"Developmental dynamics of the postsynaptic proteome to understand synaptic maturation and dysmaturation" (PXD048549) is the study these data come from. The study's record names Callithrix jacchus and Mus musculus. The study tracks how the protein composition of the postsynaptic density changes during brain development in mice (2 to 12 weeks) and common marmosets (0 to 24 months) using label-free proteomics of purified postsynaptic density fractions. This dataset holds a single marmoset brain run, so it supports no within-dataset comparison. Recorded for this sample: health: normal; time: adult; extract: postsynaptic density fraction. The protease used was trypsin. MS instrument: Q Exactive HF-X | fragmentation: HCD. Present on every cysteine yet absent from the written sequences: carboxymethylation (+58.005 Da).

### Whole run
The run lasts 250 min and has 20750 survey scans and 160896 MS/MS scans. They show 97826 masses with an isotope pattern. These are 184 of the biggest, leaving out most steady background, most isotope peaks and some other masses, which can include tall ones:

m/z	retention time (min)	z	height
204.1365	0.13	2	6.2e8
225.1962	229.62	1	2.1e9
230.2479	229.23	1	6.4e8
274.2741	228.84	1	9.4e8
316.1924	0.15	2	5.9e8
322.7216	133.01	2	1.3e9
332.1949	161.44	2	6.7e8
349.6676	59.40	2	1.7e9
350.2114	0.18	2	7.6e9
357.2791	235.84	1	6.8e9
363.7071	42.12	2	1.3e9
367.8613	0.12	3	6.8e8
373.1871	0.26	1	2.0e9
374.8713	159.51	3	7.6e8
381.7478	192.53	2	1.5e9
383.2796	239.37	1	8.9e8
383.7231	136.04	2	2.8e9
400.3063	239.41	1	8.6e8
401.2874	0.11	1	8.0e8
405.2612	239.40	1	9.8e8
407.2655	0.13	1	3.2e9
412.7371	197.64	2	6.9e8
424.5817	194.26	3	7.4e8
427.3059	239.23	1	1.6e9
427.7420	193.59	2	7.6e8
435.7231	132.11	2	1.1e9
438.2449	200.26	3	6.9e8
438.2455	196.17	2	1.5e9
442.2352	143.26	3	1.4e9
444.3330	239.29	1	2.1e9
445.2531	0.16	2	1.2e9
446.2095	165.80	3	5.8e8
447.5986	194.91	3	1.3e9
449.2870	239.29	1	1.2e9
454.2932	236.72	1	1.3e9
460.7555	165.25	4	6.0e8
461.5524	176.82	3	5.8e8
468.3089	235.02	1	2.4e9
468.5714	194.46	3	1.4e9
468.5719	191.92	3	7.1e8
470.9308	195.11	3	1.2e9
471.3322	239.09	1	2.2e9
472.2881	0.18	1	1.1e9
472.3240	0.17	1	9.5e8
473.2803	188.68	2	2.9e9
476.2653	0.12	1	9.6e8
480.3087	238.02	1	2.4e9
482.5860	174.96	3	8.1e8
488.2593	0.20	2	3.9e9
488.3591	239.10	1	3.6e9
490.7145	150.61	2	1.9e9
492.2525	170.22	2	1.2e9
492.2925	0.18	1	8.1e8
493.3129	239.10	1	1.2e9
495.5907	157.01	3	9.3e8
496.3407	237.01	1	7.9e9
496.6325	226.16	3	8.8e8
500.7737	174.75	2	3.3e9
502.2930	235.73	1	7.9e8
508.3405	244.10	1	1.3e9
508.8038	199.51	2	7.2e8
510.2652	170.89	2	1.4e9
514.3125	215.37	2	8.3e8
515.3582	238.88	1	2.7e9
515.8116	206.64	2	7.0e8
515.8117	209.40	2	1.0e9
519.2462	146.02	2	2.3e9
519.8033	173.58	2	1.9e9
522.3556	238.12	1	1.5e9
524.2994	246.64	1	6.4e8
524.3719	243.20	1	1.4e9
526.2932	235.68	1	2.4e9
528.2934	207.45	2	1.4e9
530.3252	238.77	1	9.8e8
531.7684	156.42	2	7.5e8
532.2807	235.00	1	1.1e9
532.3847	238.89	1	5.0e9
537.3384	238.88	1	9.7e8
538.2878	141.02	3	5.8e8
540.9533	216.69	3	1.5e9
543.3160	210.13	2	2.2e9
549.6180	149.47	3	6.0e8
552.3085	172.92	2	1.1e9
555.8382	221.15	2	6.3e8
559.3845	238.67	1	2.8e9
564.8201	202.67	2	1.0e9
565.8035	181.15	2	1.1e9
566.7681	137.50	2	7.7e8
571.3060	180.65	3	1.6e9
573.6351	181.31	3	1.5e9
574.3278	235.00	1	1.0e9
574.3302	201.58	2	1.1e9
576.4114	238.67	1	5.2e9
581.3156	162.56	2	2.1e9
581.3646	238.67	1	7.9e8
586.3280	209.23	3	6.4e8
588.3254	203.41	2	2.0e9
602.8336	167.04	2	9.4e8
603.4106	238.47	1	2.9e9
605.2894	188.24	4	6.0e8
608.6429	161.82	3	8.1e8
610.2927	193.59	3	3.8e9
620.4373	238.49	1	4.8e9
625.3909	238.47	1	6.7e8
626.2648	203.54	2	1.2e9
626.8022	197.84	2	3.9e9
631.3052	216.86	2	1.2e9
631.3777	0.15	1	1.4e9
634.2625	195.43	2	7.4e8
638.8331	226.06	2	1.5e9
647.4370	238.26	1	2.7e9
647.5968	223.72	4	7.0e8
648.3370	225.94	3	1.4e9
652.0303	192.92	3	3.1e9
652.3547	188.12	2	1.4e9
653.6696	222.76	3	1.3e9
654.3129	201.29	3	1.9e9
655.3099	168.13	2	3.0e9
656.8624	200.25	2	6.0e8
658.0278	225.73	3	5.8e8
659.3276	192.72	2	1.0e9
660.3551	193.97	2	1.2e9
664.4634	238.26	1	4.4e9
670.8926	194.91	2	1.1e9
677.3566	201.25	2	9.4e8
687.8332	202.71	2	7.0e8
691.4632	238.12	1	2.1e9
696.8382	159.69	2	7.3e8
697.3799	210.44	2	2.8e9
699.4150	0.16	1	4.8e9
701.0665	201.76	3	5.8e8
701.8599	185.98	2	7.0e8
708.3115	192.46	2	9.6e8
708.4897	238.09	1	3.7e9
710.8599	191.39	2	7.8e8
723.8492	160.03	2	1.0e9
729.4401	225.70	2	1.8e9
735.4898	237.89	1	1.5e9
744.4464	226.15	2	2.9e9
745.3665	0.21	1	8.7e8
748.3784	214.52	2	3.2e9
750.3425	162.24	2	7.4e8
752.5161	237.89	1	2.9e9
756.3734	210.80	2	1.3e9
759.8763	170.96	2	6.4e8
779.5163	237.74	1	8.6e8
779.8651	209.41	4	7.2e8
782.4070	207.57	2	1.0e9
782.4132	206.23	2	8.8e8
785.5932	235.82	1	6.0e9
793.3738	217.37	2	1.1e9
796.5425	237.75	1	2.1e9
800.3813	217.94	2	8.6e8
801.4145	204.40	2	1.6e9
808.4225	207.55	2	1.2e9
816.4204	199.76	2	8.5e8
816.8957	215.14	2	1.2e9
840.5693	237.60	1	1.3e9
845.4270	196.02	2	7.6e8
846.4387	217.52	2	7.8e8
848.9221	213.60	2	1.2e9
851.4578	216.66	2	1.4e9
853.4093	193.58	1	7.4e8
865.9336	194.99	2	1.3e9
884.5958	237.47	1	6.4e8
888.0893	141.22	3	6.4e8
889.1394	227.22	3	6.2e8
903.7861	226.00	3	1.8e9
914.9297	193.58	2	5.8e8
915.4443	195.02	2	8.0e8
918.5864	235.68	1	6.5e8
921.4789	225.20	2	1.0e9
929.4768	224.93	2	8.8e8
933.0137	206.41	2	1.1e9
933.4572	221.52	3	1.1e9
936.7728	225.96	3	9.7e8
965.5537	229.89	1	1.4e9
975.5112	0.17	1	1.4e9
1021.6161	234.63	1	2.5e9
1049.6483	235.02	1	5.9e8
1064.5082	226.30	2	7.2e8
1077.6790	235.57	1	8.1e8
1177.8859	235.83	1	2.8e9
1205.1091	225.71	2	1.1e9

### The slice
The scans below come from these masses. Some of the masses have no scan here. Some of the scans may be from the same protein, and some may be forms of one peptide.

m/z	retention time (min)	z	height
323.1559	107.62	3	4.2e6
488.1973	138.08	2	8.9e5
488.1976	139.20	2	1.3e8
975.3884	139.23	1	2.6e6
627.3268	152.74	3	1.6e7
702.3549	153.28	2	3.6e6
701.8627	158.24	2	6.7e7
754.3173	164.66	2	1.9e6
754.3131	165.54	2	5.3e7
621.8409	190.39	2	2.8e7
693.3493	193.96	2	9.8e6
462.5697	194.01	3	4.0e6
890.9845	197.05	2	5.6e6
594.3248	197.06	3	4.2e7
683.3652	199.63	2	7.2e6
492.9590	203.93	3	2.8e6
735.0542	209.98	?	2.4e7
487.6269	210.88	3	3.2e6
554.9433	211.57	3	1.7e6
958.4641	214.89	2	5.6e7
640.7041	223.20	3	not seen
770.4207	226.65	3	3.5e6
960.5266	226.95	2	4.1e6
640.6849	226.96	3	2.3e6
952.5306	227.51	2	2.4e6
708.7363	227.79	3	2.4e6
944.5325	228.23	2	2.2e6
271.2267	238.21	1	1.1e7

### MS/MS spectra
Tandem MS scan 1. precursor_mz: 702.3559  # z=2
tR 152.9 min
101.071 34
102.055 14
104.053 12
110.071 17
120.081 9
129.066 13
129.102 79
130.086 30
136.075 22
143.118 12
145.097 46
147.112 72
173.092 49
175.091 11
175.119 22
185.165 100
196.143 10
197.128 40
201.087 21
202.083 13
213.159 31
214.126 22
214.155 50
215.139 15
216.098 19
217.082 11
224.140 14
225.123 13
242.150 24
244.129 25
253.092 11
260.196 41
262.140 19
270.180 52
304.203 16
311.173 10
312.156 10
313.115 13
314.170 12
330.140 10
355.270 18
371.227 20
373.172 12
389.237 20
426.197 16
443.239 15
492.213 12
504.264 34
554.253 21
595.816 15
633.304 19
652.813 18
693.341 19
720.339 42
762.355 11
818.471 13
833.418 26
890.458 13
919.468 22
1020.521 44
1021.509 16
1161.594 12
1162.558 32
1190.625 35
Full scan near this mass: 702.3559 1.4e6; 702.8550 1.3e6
Assignments:
- y1-H2O, 129.10
- y1, 147.11
- a2, 214.16
- y6, 720.34
- y2, 260.20
- a1, 101.07
- y4, 504.26
- y10, 1162.56
- y1-NH3, 130.09
- y7, 833.42
- b2, 242.15
- b5-NH3, 554.25
- y3-H2O, 371.23
- y3, 389.24
- y5, 633.30
- prec-H2O++, 693.34
- b4-NH3, 426.20
- b2-H2O, 224.14
- Imm-E, 102.06
- b2-NH3, 225.12
- internal-SNQ, 330.14
- b3-H2O, 311.17
- b3-NH3, 312.16
Peptide matches:
1) QLSNQLSEN[+0.9840]ELK (prob. 0.99)
From: CD59 glycoprotein (CD59, F6SUS4)

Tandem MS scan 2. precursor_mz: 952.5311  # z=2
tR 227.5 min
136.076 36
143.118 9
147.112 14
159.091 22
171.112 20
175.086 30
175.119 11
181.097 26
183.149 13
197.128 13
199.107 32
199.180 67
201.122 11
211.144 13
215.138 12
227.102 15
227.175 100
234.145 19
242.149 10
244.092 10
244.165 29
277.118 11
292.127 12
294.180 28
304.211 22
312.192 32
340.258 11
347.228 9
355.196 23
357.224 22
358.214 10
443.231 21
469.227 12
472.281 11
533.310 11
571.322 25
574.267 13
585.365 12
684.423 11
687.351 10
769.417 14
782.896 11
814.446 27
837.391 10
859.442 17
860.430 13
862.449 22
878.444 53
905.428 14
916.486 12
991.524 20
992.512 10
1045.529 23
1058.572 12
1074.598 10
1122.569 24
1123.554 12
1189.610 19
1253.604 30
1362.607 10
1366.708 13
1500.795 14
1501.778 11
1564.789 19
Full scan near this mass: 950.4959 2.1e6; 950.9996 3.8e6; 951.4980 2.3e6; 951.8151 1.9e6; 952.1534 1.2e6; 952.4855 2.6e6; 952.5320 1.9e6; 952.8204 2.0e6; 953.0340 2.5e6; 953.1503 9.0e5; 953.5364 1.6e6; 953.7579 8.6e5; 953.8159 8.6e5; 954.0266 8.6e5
Assignments:
- b2, 227.18
- a2, 199.18
- y7, 878.44
- internal-LPT, 312.19
- y10, 1253.60
- internal-LPT-H2O, 294.18
- y7-CH4SO, 814.45
- y9, 1122.57
- Imm-W, 159.09
- internal-PTIM, 443.23
- y8, 991.52
- y13, 1564.79
- y10-CH4SO, 1189.61
- y2, 234.15
- y1, 147.11
- y13-CH4SO, 1500.80
- y11, 1366.71
- y7-H2O, 860.43
- internal-PTIMM, 574.27
- y9-CH4SO, 1058.57
- b3, 340.26
- y13++, 782.90
- y4, 533.31
- internal-PTIMML, 687.35
- y3, 347.23
Peptide matches:
1) IILPTIMMLPTM[+15.9949]WLSK (prob. 0.99)
From: NADH-ubiquinone oxidoreductase chain 4 (ND4, E1CJB8)

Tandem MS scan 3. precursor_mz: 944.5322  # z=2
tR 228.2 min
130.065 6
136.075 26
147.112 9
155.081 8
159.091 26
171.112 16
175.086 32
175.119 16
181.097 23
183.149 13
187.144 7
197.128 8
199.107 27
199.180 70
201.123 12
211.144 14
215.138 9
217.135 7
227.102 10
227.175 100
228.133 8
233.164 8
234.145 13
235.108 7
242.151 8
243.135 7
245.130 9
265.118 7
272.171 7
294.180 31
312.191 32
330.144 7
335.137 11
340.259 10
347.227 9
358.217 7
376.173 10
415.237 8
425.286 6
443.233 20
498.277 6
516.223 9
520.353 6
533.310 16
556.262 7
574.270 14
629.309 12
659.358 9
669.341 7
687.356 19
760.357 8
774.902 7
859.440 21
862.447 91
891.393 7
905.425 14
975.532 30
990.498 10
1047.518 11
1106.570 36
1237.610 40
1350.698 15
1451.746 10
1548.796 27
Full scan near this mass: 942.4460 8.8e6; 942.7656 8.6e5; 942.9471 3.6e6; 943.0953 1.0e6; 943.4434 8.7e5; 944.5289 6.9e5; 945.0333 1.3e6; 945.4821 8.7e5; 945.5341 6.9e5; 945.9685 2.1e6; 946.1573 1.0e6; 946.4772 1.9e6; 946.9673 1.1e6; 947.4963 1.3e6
Compared with scan 2, the neutral mass is about 16.00 Da lighter. Recurring here: that scan's b2, b3, y1, y2, y3 and y4. Moved by the same mass: that scan's y7 to 862.45, y8 to 975.53, y9 to 1106.57, y10 to 1237.61, y11 to 1350.70.
Assignments:
- b2, 227.18
- y7, 862.45
- a2, 199.18
- y10, 1237.61
- y9, 1106.57
- internal-LPT, 312.19
- internal-LPT-H2O, 294.18
- y8, 975.53
- y13, 1548.80
- internal-PT, 199.11
- Imm-W, 159.09
- internal-PT-H2O, 181.10
- internal-PTIM, 443.23
- internal-PTIMML, 687.36
- y4, 533.31
- internal-PT-CO, 171.11
- y11, 1350.70
- internal-LP, 211.14
- internal-PTIMM, 574.27
- internal-LP-CO, 183.15
- y2, 234.15
- internal-LS, 201.12
- internal-PTMWL, 629.31
- b3, 340.26
- internal-IMM, 376.17
- y12, 1451.75
- y1, 147.11
- internal-PTMW, 516.22
- y3, 347.23
- internal-TI, 215.14
- internal-IM, 245.13
- internal-TI-H2O, 197.13
- y13++, 774.90
- internal-IM-CO, 217.14
- internal-TI-CO, 187.14
- b5-H2O, 520.35
Peptide matches:
1) IILPTIMMLPTMWLSK (prob. 0.99)
From: NADH-ubiquinone oxidoreductase chain 4 (ND4, E1CJB8)

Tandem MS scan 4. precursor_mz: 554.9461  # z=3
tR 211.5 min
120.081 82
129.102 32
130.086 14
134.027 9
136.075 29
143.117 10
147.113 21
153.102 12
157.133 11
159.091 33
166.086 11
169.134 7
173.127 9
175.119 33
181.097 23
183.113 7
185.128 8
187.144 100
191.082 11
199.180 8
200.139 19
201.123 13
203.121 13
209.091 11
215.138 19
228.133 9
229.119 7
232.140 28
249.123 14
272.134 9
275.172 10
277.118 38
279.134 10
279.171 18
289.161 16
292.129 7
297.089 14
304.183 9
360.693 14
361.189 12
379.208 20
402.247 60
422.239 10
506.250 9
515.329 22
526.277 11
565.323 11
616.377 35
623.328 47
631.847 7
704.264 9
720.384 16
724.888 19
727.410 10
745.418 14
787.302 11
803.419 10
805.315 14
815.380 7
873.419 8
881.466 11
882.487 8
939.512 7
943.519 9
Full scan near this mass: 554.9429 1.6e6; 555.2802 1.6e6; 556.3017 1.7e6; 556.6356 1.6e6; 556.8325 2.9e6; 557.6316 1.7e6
Assignments:
- y3, 402.25
- y5, 616.38
- y1, 175.12
- Imm-Y, 136.08
- y4, 515.33
- y2, 289.16
- a2, 297.09
- b6, 805.32
- y6, 745.42
- b6-H2O, 787.30
- y6-H2O, 727.41
- b5, 704.26
- a1, 134.03
- y2-NH3, 272.13
Peptide matches:
1) CYLHETLETIINR (prob. 0.99)
From: 5'-AMP-activated protein kinase subunit gamma-1 (PRKAG1, F7IDS6)

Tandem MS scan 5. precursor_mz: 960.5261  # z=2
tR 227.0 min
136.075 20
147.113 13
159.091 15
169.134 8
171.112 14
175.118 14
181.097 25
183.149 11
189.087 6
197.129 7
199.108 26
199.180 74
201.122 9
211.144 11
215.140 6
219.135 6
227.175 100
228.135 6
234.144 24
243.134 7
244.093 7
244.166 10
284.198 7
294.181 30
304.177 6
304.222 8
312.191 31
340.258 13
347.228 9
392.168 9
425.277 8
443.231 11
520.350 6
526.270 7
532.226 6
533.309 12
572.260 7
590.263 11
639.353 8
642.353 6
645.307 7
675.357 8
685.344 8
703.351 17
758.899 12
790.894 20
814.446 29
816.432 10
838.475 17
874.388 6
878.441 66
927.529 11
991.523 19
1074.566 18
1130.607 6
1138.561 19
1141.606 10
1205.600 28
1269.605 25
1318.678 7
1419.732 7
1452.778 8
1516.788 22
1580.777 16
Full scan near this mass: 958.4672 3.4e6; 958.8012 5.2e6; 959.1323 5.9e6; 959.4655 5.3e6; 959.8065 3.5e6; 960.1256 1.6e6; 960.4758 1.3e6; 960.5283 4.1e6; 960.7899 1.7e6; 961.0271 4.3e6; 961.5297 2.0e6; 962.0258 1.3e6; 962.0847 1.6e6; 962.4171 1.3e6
Against scan 2, the neutral mass is about 15.99 Da heavier. Recurring here: that scan's b2, b3, y1, y2, y3, y4, y7 and y8. Shifted by that mass, divided by the ion's charge: scan 2's y9 to 1138.56, y10 to 1269.61, y13 to 1580.78, y13++ to 790.89.
Assignments:
- b2, 227.18
- a2, 199.18
- y7, 878.44
- internal-LPT, 312.19
- internal-LPT-H2O, 294.18
- y7-CH4SO, 814.45
- y10-CH4SO, 1205.60
- internal-PT, 199.11
- internal-PT-H2O, 181.10
- y10, 1269.61
- y2, 234.14
- y13-CH4SO, 1516.79
- y13++, 790.89
- y8, 991.52
- y9, 1138.56
- y9-CH4SO, 1074.57
- internal-PTIMM[+15.9949]L, 703.35
- y13, 1580.78
- Imm-W, 159.09
- internal-PT-CO, 171.11
- y1, 147.11
- b3, 340.26
- y4, 533.31
- y13-CH4SO++, 758.90
- internal-LP-CO, 183.15
- y8-CH4SO, 927.53
- internal-PTIMM[+15.9949], 590.26
- internal-LP, 211.14
- internal-PTIM, 443.23
- internal-LS, 201.12
- internal-IMM[+15.9949], 392.17
- y3, 347.23
- internal-ILPT, 425.28
- internal-TI-H2O, 197.13
- y11-CH4SO, 1318.68
- internal-PTM[+15.9949]WL, 645.31
- y12-CH4SO, 1419.73
- b5-H2O, 520.35
- internal-TI, 215.14
Peptide matches:
1) IILPTIMM[+15.9949]LPTM[+15.9949]WLSK (prob. 0.98)
From: NADH-ubiquinone oxidoreductase chain 4 (ND4, E1CJB8)

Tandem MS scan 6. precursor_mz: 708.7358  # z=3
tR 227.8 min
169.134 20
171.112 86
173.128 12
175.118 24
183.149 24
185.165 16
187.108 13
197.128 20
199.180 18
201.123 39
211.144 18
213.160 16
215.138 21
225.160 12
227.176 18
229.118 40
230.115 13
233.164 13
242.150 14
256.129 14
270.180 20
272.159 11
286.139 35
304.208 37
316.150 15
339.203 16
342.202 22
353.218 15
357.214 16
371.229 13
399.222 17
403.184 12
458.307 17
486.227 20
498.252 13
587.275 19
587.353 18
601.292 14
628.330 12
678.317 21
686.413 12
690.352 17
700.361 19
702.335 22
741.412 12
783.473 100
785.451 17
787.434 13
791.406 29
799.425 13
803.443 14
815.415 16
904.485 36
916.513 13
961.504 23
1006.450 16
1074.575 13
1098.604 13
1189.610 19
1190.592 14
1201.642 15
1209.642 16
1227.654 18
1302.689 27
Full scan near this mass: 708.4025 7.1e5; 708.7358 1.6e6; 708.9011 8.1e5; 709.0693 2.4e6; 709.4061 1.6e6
Assignments:
- b2, 171.11
- y7, 702.34
- b3, 270.18
- b8, 785.45
- y8, 815.42
- b4, 357.21
- y12-NH3, 1209.64
- b4-H2O, 339.20
- y6, 601.29
- y11, 1098.60
- y2, 230.12
Peptide matches:
1) GIVSLSDILQALVLTGGEKNP (prob. 0.90)
From: 5'-AMP-activated protein kinase subunit gamma-1 (PRKAG1, F7IDS6)

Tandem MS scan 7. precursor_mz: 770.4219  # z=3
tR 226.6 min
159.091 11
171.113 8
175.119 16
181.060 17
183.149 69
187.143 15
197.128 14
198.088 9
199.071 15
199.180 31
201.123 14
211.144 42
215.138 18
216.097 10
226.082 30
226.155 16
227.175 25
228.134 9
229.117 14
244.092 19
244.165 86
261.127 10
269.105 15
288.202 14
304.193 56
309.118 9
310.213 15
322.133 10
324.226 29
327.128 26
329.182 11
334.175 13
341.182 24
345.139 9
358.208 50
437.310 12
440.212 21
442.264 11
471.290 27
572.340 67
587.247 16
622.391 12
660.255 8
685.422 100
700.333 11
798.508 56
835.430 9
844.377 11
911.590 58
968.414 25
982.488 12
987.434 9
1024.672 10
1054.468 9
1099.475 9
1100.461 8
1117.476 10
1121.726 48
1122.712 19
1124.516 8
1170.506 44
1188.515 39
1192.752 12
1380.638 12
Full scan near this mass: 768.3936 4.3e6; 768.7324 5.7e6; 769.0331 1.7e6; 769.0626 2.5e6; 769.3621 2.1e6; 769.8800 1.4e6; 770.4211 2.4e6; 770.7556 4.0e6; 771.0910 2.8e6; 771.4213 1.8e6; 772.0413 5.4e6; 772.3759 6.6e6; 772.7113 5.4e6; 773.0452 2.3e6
Assignments:
- y6, 685.42
- y2, 244.17
- internal-PI-CO, 183.15
- y5, 572.34
- y8, 911.59
- y7, 798.51
- y3, 358.21
- y10, 1121.73
- b10-H2O, 1170.51
- internal-PI, 211.14
- b10, 1188.52
- internal-IL-CO, 199.18
- b2-H2O, 226.08
- internal-PIL, 324.23
- y4, 471.29
- b3-H2O, 327.13
- internal-IL, 227.18
- y3-NH3, 341.18
- b4-H2O, 440.21
- b2, 244.09
- internal-TL, 215.14
- b5-H2O, 587.25
- y2-H2O, 226.16
- internal-TL-CO, 187.14
- internal-MH, 269.11
- internal-TL-H2O, 197.13
- b12-H2O, 1380.64
- y11, 1192.75
- internal-PILL, 437.31
- internal-LTLN, 442.26
- internal-NTL, 329.18
- b6-H2O, 700.33
- y9, 1024.67
- internal-LM[+15.9949], 261.13
- b9, 1117.48
- a2, 216.10
- b9-H2O, 1099.48
- b3, 345.14
- internal-LN, 228.13
- b10-CH4SO, 1124.52
- b9-NH3, 1100.46
Peptide matches:
1) ENTLM[+15.9949]LMHMAPILLLTLNPK (prob. 0.98)
From: NADH-ubiquinone oxidoreductase chain 4 (ND4, E1CJB8)

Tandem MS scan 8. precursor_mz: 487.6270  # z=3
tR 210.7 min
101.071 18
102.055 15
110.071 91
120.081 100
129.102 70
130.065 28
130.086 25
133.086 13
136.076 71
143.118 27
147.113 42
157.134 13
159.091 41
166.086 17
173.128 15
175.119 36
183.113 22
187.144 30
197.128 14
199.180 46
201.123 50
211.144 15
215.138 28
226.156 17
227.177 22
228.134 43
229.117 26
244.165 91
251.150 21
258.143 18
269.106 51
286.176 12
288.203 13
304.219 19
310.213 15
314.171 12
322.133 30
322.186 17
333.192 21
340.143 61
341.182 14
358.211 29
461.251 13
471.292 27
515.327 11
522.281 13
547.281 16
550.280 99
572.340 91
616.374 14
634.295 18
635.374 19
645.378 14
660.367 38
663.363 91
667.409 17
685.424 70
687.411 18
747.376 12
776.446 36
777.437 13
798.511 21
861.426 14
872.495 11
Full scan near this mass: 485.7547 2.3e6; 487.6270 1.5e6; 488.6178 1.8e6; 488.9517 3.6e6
Relative to scan 7, this peptide measures about 848.38 Da lighter. The peaks in common include that scan's y2, y3, y4, y5, y6 and y7.
Assignments:
- b5, 550.28
- Imm-H, 110.07
- b6, 663.36
- y5, 572.34
- y2, 244.17
- y1-H2O, 129.10
- y6, 685.42
- b3, 340.14
- b2, 269.11
- internal-IL-CO, 199.18
- internal-LN, 228.13
- y1, 147.11
- b7, 776.45
- internal-LT-CO, 187.14
- b3-H2O, 322.13
- y3, 358.21
- internal-LT, 215.14
- y4, 471.29
- y1-NH3, 130.09
- internal-IL, 227.18
- y7, 798.51
- y2-H2O, 226.16
- y6-H2O, 667.41
- internal-PI, 211.14
- internal-LT-H2O, 197.13
- y3-NH3, 341.18
- a5, 522.28
Peptide matches:
1) HMAPILLLTLNPK (prob. 0.99)
From: NADH-ubiquinone oxidoreductase chain 4 (ND4, E1CJB8)

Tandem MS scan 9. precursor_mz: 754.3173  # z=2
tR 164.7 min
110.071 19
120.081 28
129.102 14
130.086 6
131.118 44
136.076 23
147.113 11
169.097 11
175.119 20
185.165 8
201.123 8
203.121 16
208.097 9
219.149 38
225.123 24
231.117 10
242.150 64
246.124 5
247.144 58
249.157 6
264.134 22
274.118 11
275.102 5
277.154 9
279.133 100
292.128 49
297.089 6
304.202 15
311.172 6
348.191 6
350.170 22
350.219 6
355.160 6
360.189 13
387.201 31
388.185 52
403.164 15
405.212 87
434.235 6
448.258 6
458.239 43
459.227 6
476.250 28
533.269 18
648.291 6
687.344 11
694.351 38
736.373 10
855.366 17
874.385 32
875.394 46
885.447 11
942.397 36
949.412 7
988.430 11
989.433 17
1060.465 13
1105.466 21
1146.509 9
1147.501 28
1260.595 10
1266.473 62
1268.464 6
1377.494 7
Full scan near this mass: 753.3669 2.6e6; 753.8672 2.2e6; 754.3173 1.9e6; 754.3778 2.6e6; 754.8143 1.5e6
Assignments:
- b2, 242.15
- y10, 1266.47
- y6, 694.35
- y8, 942.40
- b2-NH3, 225.12
- Imm-Y, 136.08
- y9, 1105.47
- y1, 175.12
- y7, 855.37
- b3, 403.16
- y4, 434.24
Peptide matches:
1) LQCYSCPYSTAR (prob. 0.99)
From: CD59 glycoprotein (CD59, F6SUS4)

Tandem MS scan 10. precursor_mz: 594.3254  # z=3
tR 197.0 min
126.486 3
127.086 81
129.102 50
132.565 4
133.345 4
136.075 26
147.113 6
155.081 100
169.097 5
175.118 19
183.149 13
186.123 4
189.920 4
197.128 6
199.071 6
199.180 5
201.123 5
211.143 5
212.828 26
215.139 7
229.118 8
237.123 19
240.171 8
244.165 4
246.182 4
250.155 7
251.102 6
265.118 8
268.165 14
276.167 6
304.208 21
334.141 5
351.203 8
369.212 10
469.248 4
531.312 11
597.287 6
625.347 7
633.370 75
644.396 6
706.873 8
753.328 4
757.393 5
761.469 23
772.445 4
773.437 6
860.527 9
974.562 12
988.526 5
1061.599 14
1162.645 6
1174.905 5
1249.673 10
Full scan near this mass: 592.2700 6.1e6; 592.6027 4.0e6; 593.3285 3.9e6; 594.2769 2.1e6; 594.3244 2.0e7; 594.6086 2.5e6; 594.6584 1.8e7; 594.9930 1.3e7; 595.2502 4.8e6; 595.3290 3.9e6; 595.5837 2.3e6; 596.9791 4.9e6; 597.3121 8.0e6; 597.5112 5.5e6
Assignments:
- b2, 155.08
- a2, 127.09
- y5, 633.37
- Imm-Y, 136.08
- y6, 761.47
- internal-TY-CO, 237.12
- y1, 175.12
- y9, 1061.60
- b3, 268.17
- internal-PL-CO, 183.15
- y8, 974.56
- y9++, 531.31
- b4, 369.21
- y11, 1249.67
- y7, 860.53
- internal-TY, 265.12
- b4-H2O, 351.20
- a3, 240.17
- y12++, 706.87
- y11++, 625.35
- internal-LT, 215.14
- b3-H2O, 250.16
- y2, 276.17
- internal-YS, 251.10
- internal-LT-H2O, 197.13
- y10, 1162.65
- y13++, 757.39
- internal-PL, 211.14
Peptide matches:
1) GPLTYSTSNVKPLFTR (prob. 0.99)
From: NADH-ubiquinone oxidoreductase chain 4 (ND4, E1CJB8)

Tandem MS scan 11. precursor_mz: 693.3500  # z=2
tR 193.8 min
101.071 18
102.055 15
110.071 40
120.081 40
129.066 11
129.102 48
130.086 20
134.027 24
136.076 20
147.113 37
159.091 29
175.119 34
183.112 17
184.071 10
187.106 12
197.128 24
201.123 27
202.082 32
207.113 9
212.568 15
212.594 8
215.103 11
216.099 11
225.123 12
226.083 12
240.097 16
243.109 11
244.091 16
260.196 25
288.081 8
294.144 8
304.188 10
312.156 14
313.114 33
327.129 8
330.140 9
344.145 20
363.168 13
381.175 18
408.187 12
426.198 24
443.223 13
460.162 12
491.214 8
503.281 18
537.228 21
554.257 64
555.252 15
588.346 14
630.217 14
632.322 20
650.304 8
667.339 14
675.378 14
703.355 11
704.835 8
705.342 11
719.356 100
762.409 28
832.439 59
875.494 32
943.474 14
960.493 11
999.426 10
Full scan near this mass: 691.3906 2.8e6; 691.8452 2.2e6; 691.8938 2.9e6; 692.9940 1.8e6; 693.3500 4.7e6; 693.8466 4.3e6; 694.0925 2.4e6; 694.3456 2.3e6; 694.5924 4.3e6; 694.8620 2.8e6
Assignments:
- y6, 719.36
- b5, 554.26
- y7, 832.44
- y1-H2O, 129.10
- y1, 147.11
- y2, 260.20
- b4, 426.20
- a2, 197.13
- b5-NH3, 537.23
- y1-NH3, 130.09
- y5, 632.32
- Imm-Q, 101.07
- y4, 503.28
- Imm-E, 102.06
- y8-NH3, 943.47
- b6, 667.34
- b3, 312.16
- internal-LSNQ, 443.22
- b2, 225.12
- b4-H2O, 408.19
- y8, 960.49
- b2-H2O, 207.11
- internal-SNQ, 330.14
- b3-H2O, 294.14
Peptide matches:
1) [-17.0265]-QLSNQLSENELK (prob. 0.99)
From: CD59 glycoprotein (CD59, F6SUS4)

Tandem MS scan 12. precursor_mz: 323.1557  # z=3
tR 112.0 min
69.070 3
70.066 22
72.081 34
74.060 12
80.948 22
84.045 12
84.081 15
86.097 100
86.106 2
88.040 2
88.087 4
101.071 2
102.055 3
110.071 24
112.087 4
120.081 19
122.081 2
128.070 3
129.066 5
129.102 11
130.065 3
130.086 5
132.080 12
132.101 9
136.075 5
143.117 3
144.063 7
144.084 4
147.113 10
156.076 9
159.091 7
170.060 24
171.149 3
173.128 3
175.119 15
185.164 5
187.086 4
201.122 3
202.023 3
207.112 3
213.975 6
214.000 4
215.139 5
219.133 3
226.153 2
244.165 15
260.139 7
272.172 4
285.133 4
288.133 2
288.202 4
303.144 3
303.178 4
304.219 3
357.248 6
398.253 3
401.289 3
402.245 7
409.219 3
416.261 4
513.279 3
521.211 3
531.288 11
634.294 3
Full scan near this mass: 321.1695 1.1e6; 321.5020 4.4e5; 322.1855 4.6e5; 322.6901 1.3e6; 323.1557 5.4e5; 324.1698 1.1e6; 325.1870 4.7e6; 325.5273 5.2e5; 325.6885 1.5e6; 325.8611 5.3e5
Assignments:
- Imm-L/I, 86.10
- y1, 175.12
- Imm-Q-NH3, 84.05
- a1, 74.06
- y4, 531.29
- Imm-R-NH3, 112.09
- y2, 303.18
- y3, 416.26
- y4-H2O, 513.28
- y3-H2O, 398.25
- Imm-Q, 101.07
- Imm-D, 88.04
Peptide matches:
1) TTSM[+15.9949]DIQR (prob. 0.95)
From: Dynein axonemal heavy chain 10 (DNAH10, A0A8I4A4D9)

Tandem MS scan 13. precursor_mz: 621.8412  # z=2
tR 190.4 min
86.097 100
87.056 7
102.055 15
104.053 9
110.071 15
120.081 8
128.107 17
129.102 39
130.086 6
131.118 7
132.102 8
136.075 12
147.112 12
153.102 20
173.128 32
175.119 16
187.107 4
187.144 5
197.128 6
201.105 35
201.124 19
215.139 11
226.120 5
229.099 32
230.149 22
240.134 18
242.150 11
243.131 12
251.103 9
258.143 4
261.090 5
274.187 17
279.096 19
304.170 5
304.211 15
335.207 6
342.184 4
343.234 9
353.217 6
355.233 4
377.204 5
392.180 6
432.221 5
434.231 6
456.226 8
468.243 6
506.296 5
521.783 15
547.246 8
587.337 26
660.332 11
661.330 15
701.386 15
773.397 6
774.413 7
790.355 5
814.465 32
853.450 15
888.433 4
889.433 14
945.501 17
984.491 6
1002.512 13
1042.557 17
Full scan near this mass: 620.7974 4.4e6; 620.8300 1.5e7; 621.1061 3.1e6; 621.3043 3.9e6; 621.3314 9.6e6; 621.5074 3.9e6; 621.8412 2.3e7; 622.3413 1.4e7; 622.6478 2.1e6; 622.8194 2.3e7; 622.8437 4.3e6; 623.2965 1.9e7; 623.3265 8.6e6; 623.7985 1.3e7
Assignments:
- Imm-L/I, 86.10
- y1-H2O, 129.10
- y7, 814.47
- a2, 173.13
- y5, 587.34
- b2, 201.12
- y9, 1042.56
- y8, 945.50
- Imm-E, 102.06
- y9++, 521.78
- y6, 701.39
- y1, 147.11
- Imm-M, 104.05
- internal-PMLN, 456.23
- Imm-N, 87.06
- y1-NH3, 130.09
- y3, 377.20
- y6-H2O++, 342.18
- y2-H2O, 258.14
Peptide matches:
1) VTPMLNPLTEK (prob. 0.99)
From: NADH-ubiquinone oxidoreductase chain 4 (ND4, E1CJB8)

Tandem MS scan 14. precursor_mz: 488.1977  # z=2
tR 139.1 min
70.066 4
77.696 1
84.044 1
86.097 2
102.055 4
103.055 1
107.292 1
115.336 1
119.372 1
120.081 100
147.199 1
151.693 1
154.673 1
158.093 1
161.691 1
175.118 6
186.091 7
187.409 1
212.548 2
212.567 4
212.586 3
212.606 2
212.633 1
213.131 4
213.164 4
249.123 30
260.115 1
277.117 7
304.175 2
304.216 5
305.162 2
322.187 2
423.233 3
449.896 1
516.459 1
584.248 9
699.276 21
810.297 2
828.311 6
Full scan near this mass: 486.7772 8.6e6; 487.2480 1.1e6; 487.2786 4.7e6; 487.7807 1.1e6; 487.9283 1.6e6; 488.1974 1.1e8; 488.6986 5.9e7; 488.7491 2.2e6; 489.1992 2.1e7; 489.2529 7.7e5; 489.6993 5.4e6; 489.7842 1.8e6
Assignments:
- Imm-F, 120.08
- a2, 249.12
- y5, 699.28
- y4, 584.25
- b2, 277.12
- y1, 175.12
- y6, 828.31
- Imm-E, 102.06
- y3, 423.23
- y2, 322.19
- y2-NH3, 305.16
- y2-H2O, 304.18
- y1-NH3, 158.09
- Imm-E-H2O, 84.04
Peptide matches:
1) FEDCTFR (prob. 0.99)
From: CD59 glycoprotein (CD59, F6SUS4)

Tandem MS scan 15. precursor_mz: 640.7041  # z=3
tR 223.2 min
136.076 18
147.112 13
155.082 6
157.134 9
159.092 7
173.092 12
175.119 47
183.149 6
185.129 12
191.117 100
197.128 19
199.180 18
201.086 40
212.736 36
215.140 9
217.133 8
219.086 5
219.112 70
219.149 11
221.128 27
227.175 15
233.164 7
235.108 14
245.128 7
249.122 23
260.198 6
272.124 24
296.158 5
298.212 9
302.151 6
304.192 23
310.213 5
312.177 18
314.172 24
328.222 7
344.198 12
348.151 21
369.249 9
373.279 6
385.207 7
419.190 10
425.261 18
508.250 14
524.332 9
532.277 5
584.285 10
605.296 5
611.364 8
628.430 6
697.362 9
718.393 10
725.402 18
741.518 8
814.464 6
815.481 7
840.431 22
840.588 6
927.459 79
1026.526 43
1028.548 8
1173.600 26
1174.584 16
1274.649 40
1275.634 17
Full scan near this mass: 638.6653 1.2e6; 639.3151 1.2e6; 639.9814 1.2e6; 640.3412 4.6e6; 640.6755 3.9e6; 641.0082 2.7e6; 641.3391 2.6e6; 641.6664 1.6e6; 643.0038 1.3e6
Assignments:
- b4++, 219.11
- b13-H2O, 1274.65
- b5, 508.25
- y1, 147.11
- b7, 718.39
- y7, 741.52
- y2, 260.20
- y3, 373.28
- y6, 628.43
- y8, 840.59
- b6, 605.30
Peptide matches:
1) AHVEAPIAGSM[+15.9949]VLAAILLK (prob. 0.99)
From: NADH-ubiquinone oxidoreductase chain 4 (ND4, E1CJB8)

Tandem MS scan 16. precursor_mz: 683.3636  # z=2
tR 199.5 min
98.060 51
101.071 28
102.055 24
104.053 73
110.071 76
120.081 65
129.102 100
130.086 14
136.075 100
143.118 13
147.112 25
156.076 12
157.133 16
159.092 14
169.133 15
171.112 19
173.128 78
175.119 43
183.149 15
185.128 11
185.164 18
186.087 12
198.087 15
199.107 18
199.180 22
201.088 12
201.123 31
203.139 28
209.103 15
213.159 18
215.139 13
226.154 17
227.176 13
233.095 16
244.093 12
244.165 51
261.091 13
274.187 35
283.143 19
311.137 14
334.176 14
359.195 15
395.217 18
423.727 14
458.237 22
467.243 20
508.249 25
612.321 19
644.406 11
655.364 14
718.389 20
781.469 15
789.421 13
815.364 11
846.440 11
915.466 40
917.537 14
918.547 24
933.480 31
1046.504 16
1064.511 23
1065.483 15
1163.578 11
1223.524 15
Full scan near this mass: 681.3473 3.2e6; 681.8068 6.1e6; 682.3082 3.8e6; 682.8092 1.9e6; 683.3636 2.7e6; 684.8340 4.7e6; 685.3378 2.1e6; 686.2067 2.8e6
Assignments:
- Imm-H, 110.07
- Imm-M, 104.05
- b10-H2O, 915.47
- b10, 933.48
- y2, 203.14
- b5, 508.25
- Imm-E, 102.06
- b11, 1064.51
- b10-H2O++, 458.24
- b10++, 467.24
- b7, 718.39
- b8++, 395.22
- b11-H2O, 1046.50
- b2, 209.10
- b9++, 423.73
- b8, 789.42
- b12, 1163.58
- y2-H2O, 185.13
- b9, 846.44
Peptide matches:
1) AHVEAPIAGSMVLA (prob. 0.99)
From: NADH-ubiquinone oxidoreductase chain 4 (ND4, E1CJB8)

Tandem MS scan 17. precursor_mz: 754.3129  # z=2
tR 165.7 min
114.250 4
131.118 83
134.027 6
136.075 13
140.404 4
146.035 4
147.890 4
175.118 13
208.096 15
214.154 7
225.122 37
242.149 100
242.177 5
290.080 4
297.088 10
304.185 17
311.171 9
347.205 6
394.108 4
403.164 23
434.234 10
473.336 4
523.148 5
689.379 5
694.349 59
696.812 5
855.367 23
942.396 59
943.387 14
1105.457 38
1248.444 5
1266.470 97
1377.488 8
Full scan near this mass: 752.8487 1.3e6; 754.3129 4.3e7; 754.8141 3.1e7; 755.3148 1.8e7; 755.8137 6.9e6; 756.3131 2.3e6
Same precursor as scan 9. The peaks in common include that scan's b3, y1, y4, y6, y7, y8, y9 and y10.
Assignments:
- b2, 242.15
- y10, 1266.47
- y8, 942.40
- y6, 694.35
- y9, 1105.46
- b2-NH3, 225.12
- b3, 403.16
- y7, 855.37
- y1, 175.12
- Imm-Y, 136.08
- y4, 434.23
- a2, 214.15
- y3, 347.21
- internal-QC, 290.08
Peptide matches:
1) LQCYSCPYSTAR (prob. 0.99)
From: CD59 glycoprotein (CD59, F6SUS4)

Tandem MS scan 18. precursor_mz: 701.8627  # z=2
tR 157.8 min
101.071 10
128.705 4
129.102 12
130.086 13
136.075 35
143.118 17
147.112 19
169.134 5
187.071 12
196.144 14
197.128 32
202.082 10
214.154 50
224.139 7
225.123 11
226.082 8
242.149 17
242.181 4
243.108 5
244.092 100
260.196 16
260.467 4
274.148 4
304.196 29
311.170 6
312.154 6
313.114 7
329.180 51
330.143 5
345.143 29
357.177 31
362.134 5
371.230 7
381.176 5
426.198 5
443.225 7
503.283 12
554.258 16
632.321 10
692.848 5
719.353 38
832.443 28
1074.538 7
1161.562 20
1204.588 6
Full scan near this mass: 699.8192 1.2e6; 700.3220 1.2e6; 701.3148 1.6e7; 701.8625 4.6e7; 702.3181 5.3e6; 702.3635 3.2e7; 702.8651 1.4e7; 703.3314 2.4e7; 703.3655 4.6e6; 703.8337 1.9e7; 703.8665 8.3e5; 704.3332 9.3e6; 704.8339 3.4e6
Against scan 1, the neutral mass is about 0.99 Da lighter. Shared peaks include that scan's b2, y1 and y2. Moved by the same mass: scan 1's y4 to 503.28, y5 to 632.32, y6 to 719.35, y7 to 832.44, y10 to 1161.56.
Assignments:
- internal-EN, 244.09
- b3, 329.18
- a2, 214.15
- y6, 719.35
- internal-NEL, 357.18
- y7, 832.44
- y10, 1161.56
- y1, 147.11
- b2, 242.15
- b5-NH3, 554.26
- y2, 260.20
- y1-NH3, 130.09
- y4, 503.28
- y1-H2O, 129.10
- b2-NH3, 225.12
- a1, 101.07
- internal-SN, 202.08
- y5, 632.32
- internal-EN-H2O, 226.08
- b2-H2O, 224.14
- y9, 1074.54
- b4, 443.23
- y3-H2O, 371.23
- b3-H2O, 311.17
- b3-NH3, 312.15
- b4-NH3, 426.20
- internal-NQ, 243.11
- prec-H2O++, 692.85
Peptide matches:
1) QLSNQLSENELK (prob. 0.99)
From: CD59 glycoprotein (CD59, F6SUS4)

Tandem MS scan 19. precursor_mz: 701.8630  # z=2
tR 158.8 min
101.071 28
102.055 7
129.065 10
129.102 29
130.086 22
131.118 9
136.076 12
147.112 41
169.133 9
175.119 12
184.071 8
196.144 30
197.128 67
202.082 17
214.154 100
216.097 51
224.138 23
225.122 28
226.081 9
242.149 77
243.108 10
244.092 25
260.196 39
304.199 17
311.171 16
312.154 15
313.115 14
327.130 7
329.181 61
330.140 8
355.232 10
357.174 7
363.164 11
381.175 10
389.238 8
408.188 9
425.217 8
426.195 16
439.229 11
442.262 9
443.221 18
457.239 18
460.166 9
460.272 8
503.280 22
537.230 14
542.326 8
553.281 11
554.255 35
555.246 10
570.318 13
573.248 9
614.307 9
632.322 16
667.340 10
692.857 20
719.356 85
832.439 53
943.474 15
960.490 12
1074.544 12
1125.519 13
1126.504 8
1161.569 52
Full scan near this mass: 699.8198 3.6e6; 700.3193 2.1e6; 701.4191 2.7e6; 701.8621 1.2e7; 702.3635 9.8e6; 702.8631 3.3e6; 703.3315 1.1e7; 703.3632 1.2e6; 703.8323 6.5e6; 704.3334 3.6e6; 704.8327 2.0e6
The same precursor as scan 18. Shared peaks include that scan's y1, y2, y4, y5, y6, y7, y9 and y10.
Assignments:
- a2, 214.15
- y6, 719.36
- b2, 242.15
- b3, 329.18
- y7, 832.44
- y10, 1161.57
- internal-EN-CO, 216.10
- y1, 147.11
- y2, 260.20
- b5-NH3, 554.26
- y1-H2O, 129.10
- a1, 101.07
- b2-NH3, 225.12
- internal-EN, 244.09
- b2-H2O, 224.14
- y1-NH3, 130.09
- y4, 503.28
- prec-H2O++, 692.86
- b4, 443.22
- internal-SN, 202.08
- y5, 632.32
- b3-H2O, 311.17
- b4-NH3, 426.20
- b3-NH3, 312.15
- y8-NH3, 943.47
- b10-H2O, 1125.52
- y9, 1074.54
- y8, 960.49
- b6-NH3, 667.34
- internal-NQ, 243.11
- internal-SENE, 460.17
- internal-EN-H2O, 226.08
- y5-H2O, 614.31
- b4-H2O, 425.22
- b10-NH3, 1126.50
- internal-SNQ, 330.14
- y3, 389.24
- internal-SN-H2O, 184.07
- Imm-E, 102.06
- internal-NEL, 357.17
Peptide matches:
1) QLSNQLSENELK (prob. 0.99)
From: CD59 glycoprotein (CD59, F6SUS4)

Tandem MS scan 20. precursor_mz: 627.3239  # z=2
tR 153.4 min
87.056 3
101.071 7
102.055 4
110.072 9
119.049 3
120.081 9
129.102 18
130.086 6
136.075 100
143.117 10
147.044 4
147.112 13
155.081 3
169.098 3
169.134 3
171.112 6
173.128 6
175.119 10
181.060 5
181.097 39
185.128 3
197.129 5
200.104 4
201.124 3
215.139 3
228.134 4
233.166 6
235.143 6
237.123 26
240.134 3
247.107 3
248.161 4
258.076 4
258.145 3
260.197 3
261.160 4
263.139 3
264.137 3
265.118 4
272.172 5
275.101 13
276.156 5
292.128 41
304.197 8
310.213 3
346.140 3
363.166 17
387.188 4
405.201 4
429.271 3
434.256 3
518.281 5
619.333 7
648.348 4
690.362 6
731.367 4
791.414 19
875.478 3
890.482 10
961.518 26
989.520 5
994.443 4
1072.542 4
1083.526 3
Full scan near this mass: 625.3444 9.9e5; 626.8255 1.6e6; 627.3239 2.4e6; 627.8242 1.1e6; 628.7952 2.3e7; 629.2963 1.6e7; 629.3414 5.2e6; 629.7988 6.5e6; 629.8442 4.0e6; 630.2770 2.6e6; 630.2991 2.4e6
Assignments:
- Imm-Y, 136.08
- a2, 237.12
- y1-H2O, 129.10
- y1, 147.11
- y1-NH3, 130.09
- y9, 989.52
- y6, 648.35
- y2, 248.16
- b2, 265.12
- Imm-N, 87.06
- y8, 875.48
- y4, 434.26
- b2-H2O, 247.11
Peptide matches:
1) TYNNLDVSVTK (prob. 0.75)
2) something unlisted (prob. 0.25)
From: 5'-AMP-activated protein kinase subunit gamma-1 (PRKAG1, F7IDS6), if the peptide is right

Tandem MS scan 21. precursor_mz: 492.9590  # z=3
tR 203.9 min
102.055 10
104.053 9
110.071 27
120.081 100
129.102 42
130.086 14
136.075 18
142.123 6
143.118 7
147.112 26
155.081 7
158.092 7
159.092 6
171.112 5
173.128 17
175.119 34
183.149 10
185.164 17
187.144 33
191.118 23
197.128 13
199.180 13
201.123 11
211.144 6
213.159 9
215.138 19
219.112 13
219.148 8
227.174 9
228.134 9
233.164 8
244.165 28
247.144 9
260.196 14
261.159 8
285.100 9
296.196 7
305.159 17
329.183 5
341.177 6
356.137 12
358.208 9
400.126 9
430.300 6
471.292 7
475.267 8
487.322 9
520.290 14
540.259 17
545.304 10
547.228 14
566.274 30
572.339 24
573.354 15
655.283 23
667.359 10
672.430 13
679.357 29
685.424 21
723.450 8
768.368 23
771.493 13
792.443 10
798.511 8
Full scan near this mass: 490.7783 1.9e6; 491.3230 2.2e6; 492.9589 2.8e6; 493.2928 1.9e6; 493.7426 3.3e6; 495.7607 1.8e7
Compared with scan 8, the neutral mass is about 16.00 Da heavier. Shared peaks include scan 8's y1, y2, y3, y4, y5, y6 and y7. Shifted by that mass: that scan's b2 to 285.10, b3 to 356.14, b5 to 566.27, b6 to 679.36, b7 to 792.44.
Assignments:
- y1-H2O, 129.10
- b5, 566.27
- b6, 679.36
- y2, 244.17
- Imm-H, 110.07
- y1, 147.11
- y5, 572.34
- y6, 685.42
- y1-NH3, 130.09
- b3, 356.14
- b7, 792.44
- y3, 358.21
- Imm-M, 104.05
- b2, 285.10
- y7, 798.51
- y4, 471.29
- y3-NH3, 341.18
- internal-TLN, 329.18
Peptide matches:
1) HM[+15.9949]APILLLTLNPK (prob. 0.99)
From: NADH-ubiquinone oxidoreductase chain 4 (ND4, E1CJB8)

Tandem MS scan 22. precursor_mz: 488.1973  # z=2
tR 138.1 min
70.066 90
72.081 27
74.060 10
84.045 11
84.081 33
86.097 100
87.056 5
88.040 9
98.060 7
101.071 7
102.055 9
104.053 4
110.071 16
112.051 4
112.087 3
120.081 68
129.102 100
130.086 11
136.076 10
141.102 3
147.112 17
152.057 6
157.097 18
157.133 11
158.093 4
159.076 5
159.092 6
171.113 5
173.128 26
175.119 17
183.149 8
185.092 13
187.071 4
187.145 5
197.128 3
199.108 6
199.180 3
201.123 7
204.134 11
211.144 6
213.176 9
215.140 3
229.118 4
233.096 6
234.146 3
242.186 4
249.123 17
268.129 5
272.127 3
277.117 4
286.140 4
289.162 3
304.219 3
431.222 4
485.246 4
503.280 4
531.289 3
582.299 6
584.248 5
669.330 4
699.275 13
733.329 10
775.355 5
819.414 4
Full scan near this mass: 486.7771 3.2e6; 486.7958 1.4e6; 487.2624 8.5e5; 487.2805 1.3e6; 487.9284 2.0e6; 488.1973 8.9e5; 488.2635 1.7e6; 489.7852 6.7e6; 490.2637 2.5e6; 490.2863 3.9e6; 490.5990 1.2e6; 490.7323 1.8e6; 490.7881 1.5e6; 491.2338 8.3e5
The same precursor as scan 14. Recurring here: that scan's b2, y1, y4 and y5.
Assignments:
- Imm-F, 120.08
- a2, 249.12
- y1, 175.12
- y5, 699.28
- Imm-E-H2O, 84.05
- Imm-T, 74.06
- Imm-E, 102.06
- Imm-D, 88.04
- y4, 584.25
- b2, 277.12
- y1-NH3, 158.09
- Imm-R-NH3, 112.09
Peptide matches:
1) FEDCTFR (prob. 0.80)
2) something unlisted (prob. 0.20)
From: CD59 glycoprotein (CD59, F6SUS4), if the peptide is right

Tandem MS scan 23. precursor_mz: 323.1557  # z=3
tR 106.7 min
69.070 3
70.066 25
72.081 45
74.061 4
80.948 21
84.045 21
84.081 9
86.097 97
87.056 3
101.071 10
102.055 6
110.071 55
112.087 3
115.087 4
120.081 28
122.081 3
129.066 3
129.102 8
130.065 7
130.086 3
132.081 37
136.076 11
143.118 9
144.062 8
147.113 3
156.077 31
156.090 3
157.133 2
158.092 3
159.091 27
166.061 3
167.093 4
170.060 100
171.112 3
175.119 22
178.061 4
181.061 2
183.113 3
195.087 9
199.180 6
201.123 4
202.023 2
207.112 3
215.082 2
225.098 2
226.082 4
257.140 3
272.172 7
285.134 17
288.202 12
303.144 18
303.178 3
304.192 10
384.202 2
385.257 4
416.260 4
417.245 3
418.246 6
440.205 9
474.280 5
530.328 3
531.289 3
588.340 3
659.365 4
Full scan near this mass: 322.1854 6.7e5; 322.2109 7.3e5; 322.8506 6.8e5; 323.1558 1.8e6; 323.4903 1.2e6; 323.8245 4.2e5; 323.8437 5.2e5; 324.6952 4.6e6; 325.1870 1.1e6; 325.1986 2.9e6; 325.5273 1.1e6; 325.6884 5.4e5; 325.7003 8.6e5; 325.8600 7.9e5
Same precursor as scan 12, but 5 min earlier. Recurring here: that scan's y1, y2, y3 and y4.
Assignments:
- Imm-L/I, 86.10
- y1, 175.12
- Imm-Q-NH3, 84.05
- Imm-Q, 101.07
- y3, 416.26
- a1, 74.06
- y2, 303.18
- y4-H2O++, 257.14
- y1-NH3, 158.09
- y4, 531.29
- Imm-R-NH3, 112.09
Peptide matches:
1) TTSM[+15.9949]DIQR (prob. 0.95)
From: Dynein axonemal heavy chain 10 (DNAH10, A0A8I4A4D9)

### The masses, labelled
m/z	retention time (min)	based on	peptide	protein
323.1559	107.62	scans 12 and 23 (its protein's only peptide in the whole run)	TTSM[+15.9949]DIQR	DNAH10 (rests on one peptide)
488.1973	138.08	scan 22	FEDCTFR (uncertain)	CD59, if the peptide is right
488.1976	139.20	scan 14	FEDCTFR	CD59
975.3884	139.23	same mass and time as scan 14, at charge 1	FEDCTFR	CD59
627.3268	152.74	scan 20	TYNNLDVSVTK (uncertain)	PRKAG1, if the peptide is right
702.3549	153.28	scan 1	QLSNQLSEN[+0.9840]ELK	CD59
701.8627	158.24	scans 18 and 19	QLSNQLSENELK	CD59
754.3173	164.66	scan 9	LQCYSCPYSTAR	CD59
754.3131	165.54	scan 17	LQCYSCPYSTAR	CD59
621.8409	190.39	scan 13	VTPMLNPLTEK	ND4
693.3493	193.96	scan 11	[-17.0265]-QLSNQLSENELK	CD59
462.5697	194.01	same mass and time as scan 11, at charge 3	[-17.0265]-QLSNQLSENELK	CD59
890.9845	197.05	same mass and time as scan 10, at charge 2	GPLTYSTSNVKPLFTR	ND4
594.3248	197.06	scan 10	GPLTYSTSNVKPLFTR	ND4
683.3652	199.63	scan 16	AHVEAPIAGSMVLA	ND4
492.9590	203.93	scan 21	HM[+15.9949]APILLLTLNPK	ND4
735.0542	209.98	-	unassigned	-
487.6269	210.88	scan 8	HMAPILLLTLNPK	ND4
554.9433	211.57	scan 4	CYLHETLETIINR	PRKAG1
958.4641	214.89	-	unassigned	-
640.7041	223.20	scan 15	AHVEAPIAGSM[+15.9949]VLAAILLK	ND4
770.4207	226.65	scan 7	ENTLM[+15.9949]LMHMAPILLLTLNPK	ND4
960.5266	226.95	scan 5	IILPTIMM[+15.9949]LPTM[+15.9949]WLSK	ND4
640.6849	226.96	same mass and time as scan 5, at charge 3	IILPTIMM[+15.9949]LPTM[+15.9949]WLSK	ND4
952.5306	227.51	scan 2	IILPTIMMLPTM[+15.9949]WLSK	ND4
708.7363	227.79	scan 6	GIVSLSDILQALVLTGGEKNP	PRKAG1
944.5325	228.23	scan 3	IILPTIMMLPTMWLSK	ND4
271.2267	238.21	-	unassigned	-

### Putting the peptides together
- Scans 1, 9, 11, 14, 17, 18 and 19: 3 peptides of CD59 glycoprotein (CD59, F6SUS4). These scans cover residues 26-37 and 67-85 of its 128 residues. Scan 22 may belong here too.
- Scans 2, 3, 5, 7, 8, 10, 13, 15, 16 and 21: 7 peptides of NADH-ubiquinone oxidoreductase chain 4 (ND4, E1CJB8). These scans cover residues 4-19, 218-236, 245-255 and 416-451 of its 458 residues.
- Scans 4 and 6: 2 peptides of 5'-AMP-activated protein kinase subunit gamma-1 (PRKAG1, F7IDS6). These scans cover residues 288-300 and 320-340 of its 340 residues. Scan 20 may belong here too.